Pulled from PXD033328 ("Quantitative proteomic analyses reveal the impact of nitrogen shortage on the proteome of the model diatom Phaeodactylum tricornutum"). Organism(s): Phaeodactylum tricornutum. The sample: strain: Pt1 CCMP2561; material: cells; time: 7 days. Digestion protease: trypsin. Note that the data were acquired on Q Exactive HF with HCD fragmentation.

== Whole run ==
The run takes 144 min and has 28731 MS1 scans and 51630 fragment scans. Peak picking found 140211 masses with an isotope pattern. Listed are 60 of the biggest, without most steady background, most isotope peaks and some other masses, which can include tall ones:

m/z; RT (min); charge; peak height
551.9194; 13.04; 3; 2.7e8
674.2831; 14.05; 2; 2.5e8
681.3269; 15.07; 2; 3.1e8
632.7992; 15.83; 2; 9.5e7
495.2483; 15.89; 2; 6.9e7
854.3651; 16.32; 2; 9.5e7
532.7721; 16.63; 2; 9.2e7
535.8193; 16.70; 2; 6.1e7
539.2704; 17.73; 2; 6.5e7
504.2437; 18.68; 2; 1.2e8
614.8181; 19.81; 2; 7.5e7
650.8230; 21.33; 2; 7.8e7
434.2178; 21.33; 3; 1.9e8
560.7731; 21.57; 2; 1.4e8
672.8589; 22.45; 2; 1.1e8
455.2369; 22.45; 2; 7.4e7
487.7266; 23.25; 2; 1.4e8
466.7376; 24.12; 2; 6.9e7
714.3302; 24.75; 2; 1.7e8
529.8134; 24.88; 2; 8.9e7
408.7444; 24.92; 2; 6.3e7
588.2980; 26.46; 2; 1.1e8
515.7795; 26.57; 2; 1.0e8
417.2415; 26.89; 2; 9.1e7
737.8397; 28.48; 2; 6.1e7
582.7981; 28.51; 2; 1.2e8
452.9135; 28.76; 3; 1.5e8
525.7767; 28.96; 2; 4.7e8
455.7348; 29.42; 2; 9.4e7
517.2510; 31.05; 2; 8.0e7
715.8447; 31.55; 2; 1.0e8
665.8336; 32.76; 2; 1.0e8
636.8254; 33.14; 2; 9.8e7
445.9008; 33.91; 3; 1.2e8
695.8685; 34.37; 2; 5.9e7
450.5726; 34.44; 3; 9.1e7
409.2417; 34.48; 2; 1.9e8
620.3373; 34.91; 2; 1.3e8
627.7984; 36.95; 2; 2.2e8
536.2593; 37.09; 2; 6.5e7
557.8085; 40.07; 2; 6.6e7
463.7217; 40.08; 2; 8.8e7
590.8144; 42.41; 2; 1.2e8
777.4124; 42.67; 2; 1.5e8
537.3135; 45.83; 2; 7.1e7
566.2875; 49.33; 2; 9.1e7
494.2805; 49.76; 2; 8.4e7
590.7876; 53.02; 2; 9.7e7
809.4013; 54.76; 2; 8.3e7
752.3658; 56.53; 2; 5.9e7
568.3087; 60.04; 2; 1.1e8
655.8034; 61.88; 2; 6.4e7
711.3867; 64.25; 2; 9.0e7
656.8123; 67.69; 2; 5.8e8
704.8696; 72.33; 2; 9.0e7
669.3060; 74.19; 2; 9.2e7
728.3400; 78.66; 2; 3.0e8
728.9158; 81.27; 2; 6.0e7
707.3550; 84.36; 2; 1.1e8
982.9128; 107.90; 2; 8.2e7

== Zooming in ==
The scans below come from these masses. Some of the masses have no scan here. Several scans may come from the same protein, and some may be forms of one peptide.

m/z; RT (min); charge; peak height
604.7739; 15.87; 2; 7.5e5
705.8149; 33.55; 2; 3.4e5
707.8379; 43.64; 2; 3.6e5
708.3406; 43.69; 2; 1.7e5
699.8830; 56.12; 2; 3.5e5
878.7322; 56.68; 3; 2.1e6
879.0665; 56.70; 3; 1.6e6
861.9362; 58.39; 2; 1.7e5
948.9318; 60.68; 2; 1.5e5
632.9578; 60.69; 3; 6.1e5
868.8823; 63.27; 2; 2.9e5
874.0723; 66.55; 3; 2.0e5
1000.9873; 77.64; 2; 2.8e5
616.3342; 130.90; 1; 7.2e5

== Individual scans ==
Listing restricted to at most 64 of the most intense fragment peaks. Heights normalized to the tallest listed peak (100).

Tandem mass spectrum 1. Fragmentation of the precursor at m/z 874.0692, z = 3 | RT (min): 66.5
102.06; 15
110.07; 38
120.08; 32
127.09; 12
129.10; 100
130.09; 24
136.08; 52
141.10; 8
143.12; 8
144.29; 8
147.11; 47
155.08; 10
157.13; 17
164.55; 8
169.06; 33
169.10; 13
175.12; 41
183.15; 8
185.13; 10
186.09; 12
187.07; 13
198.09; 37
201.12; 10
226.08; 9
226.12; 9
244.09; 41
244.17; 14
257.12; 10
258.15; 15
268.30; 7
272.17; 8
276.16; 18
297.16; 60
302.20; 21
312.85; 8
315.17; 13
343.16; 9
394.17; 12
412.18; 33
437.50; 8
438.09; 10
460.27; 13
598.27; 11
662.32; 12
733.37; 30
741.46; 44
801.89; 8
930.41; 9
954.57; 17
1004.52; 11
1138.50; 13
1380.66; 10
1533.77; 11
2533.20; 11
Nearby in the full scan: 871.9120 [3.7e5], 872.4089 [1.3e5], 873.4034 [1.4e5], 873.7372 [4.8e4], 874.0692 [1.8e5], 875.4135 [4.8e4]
Putative peptide: EGGVSMGYGYVHYETAEAANAAIEK picked at isotope +3 (85%)
Fragment ions: 147.11 [y1]; 276.16 [y2]; 460.27 [y4]; 1380.66 [y13]; 187.07 [b2]; 244.09 [b3]; 343.16 [b4]; 129.10 [y1-H2O]; 130.09 [y1-NH3]; 258.15 [y2-H2O]; 169.06 [b2-H2O]; 226.08 [b3-H2O]; 412.18 [b5-H2O]; 102.06 [a1]; 315.17 [a4]; 257.12 [internal-AAN]; 110.07 [imm H]; 136.08 [imm Y]

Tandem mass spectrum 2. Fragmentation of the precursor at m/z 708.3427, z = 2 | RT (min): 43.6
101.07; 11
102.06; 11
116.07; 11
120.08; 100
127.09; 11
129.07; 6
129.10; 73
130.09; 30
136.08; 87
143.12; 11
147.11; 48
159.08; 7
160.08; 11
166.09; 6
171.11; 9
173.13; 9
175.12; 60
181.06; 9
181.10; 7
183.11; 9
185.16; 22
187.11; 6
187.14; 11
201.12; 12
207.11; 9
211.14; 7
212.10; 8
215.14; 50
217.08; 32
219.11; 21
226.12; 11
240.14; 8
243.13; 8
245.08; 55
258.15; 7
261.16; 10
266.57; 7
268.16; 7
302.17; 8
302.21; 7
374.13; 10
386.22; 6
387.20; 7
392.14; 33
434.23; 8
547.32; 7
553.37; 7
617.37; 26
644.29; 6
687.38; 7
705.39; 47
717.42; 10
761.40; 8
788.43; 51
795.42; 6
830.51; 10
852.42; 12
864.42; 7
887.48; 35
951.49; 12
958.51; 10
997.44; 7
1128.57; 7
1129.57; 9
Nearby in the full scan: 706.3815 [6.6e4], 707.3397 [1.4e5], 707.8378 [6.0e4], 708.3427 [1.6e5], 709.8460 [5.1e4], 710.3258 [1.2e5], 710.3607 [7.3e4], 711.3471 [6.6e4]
Putative peptide: DEFAVM(+15.99)GTITSAR picked at isotope +2 (99%)
Fragment ions: 175.12 [y1]; 434.23 [y4]; 547.32 [y5]; 705.39 [y7]; 852.42 [y8]; 951.49 [y9]; 245.08 [b2]; 392.14 [b3]; 687.38 [y7-H2O]; 788.43 [y8-CH4SO]; 374.13 [b3-H2O]; 217.08 [a2]; 102.06 [imm E]; 120.08 [imm F]

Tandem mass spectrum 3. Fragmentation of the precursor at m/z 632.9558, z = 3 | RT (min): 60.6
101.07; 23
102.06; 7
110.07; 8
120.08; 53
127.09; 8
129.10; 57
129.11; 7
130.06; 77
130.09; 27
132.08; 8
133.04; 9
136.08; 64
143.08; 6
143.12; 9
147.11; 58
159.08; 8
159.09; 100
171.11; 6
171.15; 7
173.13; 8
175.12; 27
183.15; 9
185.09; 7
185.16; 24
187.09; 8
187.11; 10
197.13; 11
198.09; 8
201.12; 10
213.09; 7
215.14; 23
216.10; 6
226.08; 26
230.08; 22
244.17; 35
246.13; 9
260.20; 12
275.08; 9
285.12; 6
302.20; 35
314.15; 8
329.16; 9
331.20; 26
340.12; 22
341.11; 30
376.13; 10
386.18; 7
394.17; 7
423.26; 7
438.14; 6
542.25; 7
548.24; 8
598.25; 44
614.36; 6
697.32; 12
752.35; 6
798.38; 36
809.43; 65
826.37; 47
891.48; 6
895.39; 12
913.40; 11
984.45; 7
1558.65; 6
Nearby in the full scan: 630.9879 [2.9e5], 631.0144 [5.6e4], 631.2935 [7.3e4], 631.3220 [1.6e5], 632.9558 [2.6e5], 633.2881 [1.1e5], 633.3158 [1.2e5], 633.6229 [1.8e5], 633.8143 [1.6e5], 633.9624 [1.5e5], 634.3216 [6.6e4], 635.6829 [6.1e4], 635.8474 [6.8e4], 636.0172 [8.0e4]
Putative peptide: NDRPDIDSWTNC(+57.02)YIK (99%)
Fragment ions: 147.11 [y1]; 260.20 [y2]; 423.26 [y3]; 697.32 [y5]; 798.38 [y6]; 984.45 [y7]; 230.08 [b2]; 386.18 [b3]; 598.25 [b5]; 826.37 [b7]; 913.40 [b8]; 129.10 [y1-H2O]; 130.09 [y1-NH3]; 895.39 [b8-H2O]; 376.13 [internal-TNC(+57.02)]; 438.14 [internal-NC(+57.02)Y]; 129.11 [imm R]; 133.04 [imm C(cam)]; 136.08 [imm Y]; 159.09 [imm W]

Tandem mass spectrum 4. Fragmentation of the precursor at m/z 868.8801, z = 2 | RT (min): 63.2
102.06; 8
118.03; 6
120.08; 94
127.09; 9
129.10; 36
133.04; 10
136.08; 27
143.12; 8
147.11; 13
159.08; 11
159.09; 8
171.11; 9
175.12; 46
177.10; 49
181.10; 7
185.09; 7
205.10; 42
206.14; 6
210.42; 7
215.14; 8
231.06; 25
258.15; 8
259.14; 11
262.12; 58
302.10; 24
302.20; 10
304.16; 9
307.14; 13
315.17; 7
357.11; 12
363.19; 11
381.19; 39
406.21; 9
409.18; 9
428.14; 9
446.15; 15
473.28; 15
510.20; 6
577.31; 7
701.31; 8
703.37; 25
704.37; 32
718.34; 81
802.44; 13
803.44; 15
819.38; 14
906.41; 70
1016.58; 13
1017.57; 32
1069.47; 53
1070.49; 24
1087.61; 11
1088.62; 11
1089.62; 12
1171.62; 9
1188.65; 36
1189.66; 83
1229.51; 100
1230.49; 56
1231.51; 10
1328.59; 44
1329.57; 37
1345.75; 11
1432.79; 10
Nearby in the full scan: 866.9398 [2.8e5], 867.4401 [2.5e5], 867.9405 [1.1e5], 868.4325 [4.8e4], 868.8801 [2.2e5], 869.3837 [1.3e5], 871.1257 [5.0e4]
Putative peptide: GFGFVC(+57.02)YSTPEESTR (99%)
Fragment ions: 175.12 [y1]; 718.34 [y6]; 819.38 [y7]; 906.41 [y8]; 1069.47 [y9]; 1229.51 [y10]; 1328.59 [y11]; 205.10 [b2]; 262.12 [b3]; 409.18 [b4]; 259.14 [y2-NH3]; 701.31 [y6-NH3]; 177.10 [a2]; 381.19 [a4]; 304.16 [internal-GFV]; 510.20 [internal-VC(+57.02)YS]; 102.06 [imm E]; 120.08 [imm F]; 133.04 [imm C(cam)]; 136.08 [imm Y]

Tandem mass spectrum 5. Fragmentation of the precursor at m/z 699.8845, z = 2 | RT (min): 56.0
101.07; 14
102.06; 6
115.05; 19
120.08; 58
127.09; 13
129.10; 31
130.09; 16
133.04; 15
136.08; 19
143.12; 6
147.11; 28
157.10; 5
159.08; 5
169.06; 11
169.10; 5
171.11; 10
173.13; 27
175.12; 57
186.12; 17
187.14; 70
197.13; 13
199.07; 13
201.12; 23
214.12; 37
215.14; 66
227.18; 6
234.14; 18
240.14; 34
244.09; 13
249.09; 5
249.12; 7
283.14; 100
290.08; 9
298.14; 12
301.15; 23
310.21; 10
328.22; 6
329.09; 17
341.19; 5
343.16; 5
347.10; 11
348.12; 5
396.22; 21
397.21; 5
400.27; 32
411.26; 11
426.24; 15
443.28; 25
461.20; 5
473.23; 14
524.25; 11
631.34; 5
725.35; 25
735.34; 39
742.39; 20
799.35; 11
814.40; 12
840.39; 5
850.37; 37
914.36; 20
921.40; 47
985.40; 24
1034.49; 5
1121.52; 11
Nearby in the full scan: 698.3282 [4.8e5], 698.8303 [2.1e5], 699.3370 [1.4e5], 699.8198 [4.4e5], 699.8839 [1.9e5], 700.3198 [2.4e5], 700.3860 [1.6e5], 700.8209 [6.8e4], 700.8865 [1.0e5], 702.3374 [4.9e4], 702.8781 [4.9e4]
Putative peptide: no peptide assigned

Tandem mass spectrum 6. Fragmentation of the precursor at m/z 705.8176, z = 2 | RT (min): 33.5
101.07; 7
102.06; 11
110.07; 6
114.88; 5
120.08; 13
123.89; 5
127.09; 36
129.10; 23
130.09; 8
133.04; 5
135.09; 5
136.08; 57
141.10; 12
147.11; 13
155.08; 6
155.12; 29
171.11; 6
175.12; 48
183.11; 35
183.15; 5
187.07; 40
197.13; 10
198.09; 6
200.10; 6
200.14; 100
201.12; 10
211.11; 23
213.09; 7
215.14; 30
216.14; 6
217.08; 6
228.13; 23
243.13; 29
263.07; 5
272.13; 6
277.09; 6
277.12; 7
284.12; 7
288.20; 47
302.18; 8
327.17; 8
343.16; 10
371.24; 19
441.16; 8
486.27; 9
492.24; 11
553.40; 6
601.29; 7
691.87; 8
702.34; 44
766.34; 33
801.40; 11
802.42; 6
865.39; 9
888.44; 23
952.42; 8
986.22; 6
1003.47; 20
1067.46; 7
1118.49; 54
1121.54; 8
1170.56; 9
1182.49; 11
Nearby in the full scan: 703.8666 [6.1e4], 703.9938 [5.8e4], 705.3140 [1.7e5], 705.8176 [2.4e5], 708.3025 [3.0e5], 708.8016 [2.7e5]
Putative peptide: NLDDSVTDDM(+15.99)LR picked at isotope +1 (99%)
Fragment ions: 175.12 [y1]; 288.20 [y2]; 766.34 [y6]; 1067.46 [y9]; 1182.49 [y10]; 228.13 [b2]; 343.16 [b3]; 371.24 [y3-CH4SO]; 486.27 [y4-CH4SO]; 601.29 [y5-CH4SO]; 702.34 [y6-CH4SO]; 888.44 [y8-CH4SO]; 1003.47 [y9-CH4SO]; 211.11 [b2-NH3]; 441.16 [b4-NH3]; 200.14 [a2]

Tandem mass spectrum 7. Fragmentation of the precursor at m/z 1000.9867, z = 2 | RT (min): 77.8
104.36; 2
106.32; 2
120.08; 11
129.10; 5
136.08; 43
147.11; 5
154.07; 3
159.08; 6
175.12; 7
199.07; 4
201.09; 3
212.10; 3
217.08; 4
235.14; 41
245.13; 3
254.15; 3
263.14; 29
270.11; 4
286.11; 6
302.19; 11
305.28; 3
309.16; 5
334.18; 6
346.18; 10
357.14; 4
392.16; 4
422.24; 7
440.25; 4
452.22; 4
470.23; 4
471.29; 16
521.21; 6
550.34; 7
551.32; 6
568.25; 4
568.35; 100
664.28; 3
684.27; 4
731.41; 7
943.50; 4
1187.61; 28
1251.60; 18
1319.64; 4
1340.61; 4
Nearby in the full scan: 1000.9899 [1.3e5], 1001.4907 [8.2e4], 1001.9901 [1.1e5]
Putative peptide: YVASESLPFM(+15.99)EYPPNLK (90%)
Fragment ions: 147.11 [y1]; 471.29 [y4]; 568.35 [y5]; 731.41 [y6]; 1251.60 [y10]; 263.14 [b2]; 334.18 [b3]; 129.10 [y1-H2O]; 551.32 [y5-NH3]; 943.50 [y8-CH4SO]; 1187.61 [y10-CH4SO]; 245.13 [b2-H2O]; 235.14 [a2]; 159.08 [internal-AS]; 199.07 [internal-SE-H2O]; 212.10 [internal-PN]; 217.08 [internal-SE]; 309.16 [internal-PPN]; 422.24 [internal-PPNL]; 521.21 [internal-PFM(+15.99)E]; 684.27 [internal-PFM(+15.99)EY]; 120.08 [imm F]; 136.08 [imm Y]

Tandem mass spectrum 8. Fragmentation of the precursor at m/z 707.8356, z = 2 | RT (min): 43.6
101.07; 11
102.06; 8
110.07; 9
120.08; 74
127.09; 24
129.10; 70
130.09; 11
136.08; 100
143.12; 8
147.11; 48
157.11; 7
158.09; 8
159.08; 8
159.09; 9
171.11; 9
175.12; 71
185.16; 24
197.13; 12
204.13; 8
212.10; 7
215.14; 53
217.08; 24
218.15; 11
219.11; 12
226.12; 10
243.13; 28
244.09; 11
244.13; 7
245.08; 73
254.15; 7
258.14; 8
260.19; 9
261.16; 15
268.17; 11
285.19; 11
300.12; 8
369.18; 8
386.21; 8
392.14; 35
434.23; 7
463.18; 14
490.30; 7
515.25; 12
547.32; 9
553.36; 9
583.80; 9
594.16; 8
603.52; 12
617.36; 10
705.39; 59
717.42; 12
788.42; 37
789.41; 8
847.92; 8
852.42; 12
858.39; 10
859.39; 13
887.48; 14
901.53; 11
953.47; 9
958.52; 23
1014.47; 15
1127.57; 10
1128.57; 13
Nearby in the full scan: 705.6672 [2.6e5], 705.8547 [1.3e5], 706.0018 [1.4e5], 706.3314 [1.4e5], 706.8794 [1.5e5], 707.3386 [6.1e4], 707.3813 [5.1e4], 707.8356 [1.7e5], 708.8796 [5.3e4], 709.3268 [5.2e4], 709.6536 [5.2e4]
Putative peptide: DEFAVM(+15.99)GTITSAR picked at isotope +1 (99%)
Fragment ions: 175.12 [y1]; 434.23 [y4]; 547.32 [y5]; 705.39 [y7]; 852.42 [y8]; 245.08 [b2]; 392.14 [b3]; 463.18 [b4]; 157.11 [y1-H2O]; 158.09 [y1-NH3]; 788.42 [y8-CH4SO]; 887.48 [y9-CH4SO]; 217.08 [a2]; 102.06 [imm E]; 120.08 [imm F]

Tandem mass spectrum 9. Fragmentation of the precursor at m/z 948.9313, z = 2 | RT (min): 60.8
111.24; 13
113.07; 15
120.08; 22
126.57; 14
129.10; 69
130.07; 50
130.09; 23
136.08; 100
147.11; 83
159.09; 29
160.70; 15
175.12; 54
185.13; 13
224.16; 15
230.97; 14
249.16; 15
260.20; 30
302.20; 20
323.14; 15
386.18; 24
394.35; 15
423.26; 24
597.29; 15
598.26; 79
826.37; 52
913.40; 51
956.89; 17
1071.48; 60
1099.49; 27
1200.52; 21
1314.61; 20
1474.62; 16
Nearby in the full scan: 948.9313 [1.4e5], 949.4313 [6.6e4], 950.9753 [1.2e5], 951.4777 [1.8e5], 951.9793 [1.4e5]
The same neutral mass as scan 3, at another charge and at about the same time. Shared peaks include scan 3's b3, b5, b7, b8, y1, y2 and y3.
Putative peptide: NDRPDIDSWTNC(+57.02)YIK (99%)
Fragment ions: 147.11 [y1]; 260.20 [y2]; 423.26 [y3]; 1071.48 [y8]; 386.18 [b3]; 598.26 [b5]; 826.37 [b7]; 913.40 [b8]; 1099.49 [b9]; 1200.52 [b10]; 1474.62 [b12]; 129.10 [y1-H2O]; 130.09 [y1-NH3]; 136.08 [imm Y]; 159.09 [imm W]

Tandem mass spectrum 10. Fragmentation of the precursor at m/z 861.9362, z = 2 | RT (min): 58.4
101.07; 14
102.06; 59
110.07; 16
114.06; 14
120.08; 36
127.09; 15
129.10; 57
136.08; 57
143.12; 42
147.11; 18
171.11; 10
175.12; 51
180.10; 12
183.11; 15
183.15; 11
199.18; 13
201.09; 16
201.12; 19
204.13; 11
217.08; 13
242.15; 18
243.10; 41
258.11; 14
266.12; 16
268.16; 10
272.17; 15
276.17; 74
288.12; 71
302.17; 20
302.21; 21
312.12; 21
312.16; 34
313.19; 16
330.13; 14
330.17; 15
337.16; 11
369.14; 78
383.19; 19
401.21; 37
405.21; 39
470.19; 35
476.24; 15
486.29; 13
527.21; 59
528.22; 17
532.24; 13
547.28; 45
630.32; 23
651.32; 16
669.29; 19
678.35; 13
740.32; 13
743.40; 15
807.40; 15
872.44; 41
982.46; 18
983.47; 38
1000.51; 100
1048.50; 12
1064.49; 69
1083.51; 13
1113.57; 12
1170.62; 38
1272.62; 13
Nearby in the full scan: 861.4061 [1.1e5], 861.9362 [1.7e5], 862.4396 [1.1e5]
Putative peptide: ISEALQVLEAHQAGQE (90%)
Fragment ions: 532.24 [y5]; 669.29 [y6]; 740.32 [y7]; 982.46 [y9]; 201.12 [b2]; 330.17 [b3]; 401.21 [b4]; 258.11 [y2-H2O]; 1064.49 [y10-NH3]; 183.11 [b2-H2O]; 312.16 [b3-H2O]; 383.19 [b4-H2O]; 302.17 [a3]; 101.07 [imm Q]; 102.06 [imm E]; 110.07 [imm H]

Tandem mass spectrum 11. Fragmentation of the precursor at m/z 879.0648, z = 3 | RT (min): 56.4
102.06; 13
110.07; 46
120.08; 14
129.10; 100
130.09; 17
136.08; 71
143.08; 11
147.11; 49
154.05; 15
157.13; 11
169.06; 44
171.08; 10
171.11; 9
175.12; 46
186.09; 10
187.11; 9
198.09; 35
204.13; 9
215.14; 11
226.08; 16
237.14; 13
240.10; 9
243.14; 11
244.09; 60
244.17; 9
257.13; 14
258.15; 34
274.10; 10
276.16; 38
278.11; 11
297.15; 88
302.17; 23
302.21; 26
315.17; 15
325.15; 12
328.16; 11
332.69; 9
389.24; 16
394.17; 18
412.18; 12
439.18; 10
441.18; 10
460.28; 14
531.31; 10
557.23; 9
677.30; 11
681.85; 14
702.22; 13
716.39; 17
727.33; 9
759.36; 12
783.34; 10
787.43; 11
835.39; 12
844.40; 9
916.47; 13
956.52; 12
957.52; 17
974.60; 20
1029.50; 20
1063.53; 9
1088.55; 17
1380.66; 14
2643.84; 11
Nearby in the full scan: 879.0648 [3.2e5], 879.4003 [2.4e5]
Putative peptide: EGGVSM(+15.99)GYGYVHYETAEAANAAIEK picked at isotope +2 (99%)
Fragment ions: 147.11 [y1]; 276.16 [y2]; 389.24 [y3]; 460.28 [y4]; 531.31 [y5]; 716.39 [y7]; 787.43 [y8]; 916.47 [y9]; 1088.55 [y11]; 1380.66 [y13]; 759.36 [y14++]; 835.39 [y24+++]; 244.09 [b3]; 129.10 [y1-H2O]; 130.09 [y1-NH3]; 258.15 [y2-H2O]; 169.06 [b2-H2O]; 226.08 [b3-H2O]; 325.15 [b4-H2O]; 412.18 [b5-H2O]; 102.06 [a1]; 143.08 [internal-AA]; 186.09 [internal-AN]; 187.11 [internal-VS]; 215.14 [internal-IE-CO]; 237.14 [internal-VH]; 243.14 [internal-IE]; 257.13 [internal-AAN]; 278.11 [internal-GYG]; 328.16 [internal-AANA]; 110.07 [imm H]; 136.08 [imm Y]

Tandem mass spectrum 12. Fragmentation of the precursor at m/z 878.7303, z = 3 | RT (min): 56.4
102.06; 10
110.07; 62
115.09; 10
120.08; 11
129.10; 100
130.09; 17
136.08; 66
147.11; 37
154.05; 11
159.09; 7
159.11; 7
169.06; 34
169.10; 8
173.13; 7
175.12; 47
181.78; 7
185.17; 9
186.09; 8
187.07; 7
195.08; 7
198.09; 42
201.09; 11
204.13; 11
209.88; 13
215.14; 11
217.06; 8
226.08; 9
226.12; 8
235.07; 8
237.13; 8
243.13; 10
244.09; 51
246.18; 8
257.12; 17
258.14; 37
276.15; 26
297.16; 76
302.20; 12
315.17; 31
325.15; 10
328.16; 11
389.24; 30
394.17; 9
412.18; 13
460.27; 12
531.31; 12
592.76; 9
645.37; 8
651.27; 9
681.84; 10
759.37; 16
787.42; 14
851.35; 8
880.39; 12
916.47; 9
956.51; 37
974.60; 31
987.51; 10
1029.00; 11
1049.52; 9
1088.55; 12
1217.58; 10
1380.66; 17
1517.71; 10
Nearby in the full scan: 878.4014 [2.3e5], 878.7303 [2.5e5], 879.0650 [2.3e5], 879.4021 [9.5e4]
Putative peptide: EGGVSM(+15.99)GYGYVHYETAEAANAAIEK picked at isotope +1 (99%)
Fragment ions: 147.11 [y1]; 276.15 [y2]; 389.24 [y3]; 460.27 [y4]; 531.31 [y5]; 787.42 [y8]; 916.47 [y9]; 987.51 [y10]; 1088.55 [y11]; 1217.58 [y12]; 1380.66 [y13]; 1517.71 [y14]; 759.37 [y14++]; 1029.00 [y19++]; 187.07 [b2]; 244.09 [b3]; 129.10 [y1-H2O]; 130.09 [y1-NH3]; 258.14 [y2-H2O]; 681.84 [y13-H2O++]; 169.06 [b2-H2O]; 226.08 [b3-H2O]; 325.15 [b4-H2O]; 412.18 [b5-H2O]; 102.06 [a1]; 186.09 [internal-AN]; 201.09 [internal-AE]; 215.14 [internal-IE-CO]; 217.06 [internal-SM(+15.99)-H2O]; 235.07 [internal-SM(+15.99)]; 237.13 [internal-VH]; 243.13 [internal-IE]; 257.12 [internal-AAN]; 328.16 [internal-AANA]; 110.07 [imm H]; 136.08 [imm Y]

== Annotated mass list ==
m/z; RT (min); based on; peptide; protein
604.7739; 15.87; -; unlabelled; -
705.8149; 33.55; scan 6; NLDDSVTDDM(+15.99)LR picked at isotope +1; Polyadenylate-binding protein (B7GDQ3)
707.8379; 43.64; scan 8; DEFAVM(+15.99)GTITSAR picked at isotope +1; Polyadenylate-binding protein (B7GDQ3)
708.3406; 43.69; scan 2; DEFAVM(+15.99)GTITSAR picked at isotope +2; Polyadenylate-binding protein (B7GDQ3)
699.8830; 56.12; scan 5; unlabelled; -
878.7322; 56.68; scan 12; EGGVSM(+15.99)GYGYVHYETAEAANAAIEK picked at isotope +1; Polyadenylate-binding protein (B7GDQ3)
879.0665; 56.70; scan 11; EGGVSM(+15.99)GYGYVHYETAEAANAAIEK picked at isotope +2; Polyadenylate-binding protein (B7GDQ3)
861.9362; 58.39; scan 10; ISEALQVLEAHQAGQE; Polyadenylate-binding protein (B7GDQ3)
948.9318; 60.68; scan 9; NDRPDIDSWTNC(+57.02)YIK; Polyadenylate-binding protein (B7GDQ3)
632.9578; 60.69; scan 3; NDRPDIDSWTNC(+57.02)YIK; Polyadenylate-binding protein (B7GDQ3)
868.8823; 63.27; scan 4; GFGFVC(+57.02)YSTPEESTR; Polyadenylate-binding protein (B7GDQ3)
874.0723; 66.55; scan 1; EGGVSMGYGYVHYETAEAANAAIEK picked at isotope +3; Polyadenylate-binding protein (B7GDQ3)
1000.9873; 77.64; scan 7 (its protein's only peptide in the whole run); YVASESLPFM(+15.99)EYPPNLK; Lhcr4 (rests on one peptide)
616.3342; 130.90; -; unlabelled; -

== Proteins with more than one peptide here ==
- Scans 1, 2, 3, 4, 6, 8, 9, 10, 11 and 12: 6 peptides of Polyadenylate-binding protein (PHATRDRAFT_23959, B7GDQ3). These scans cover residues 163-187, 207-221, 333-357, 369-383 and 590-605 of its 605 residues.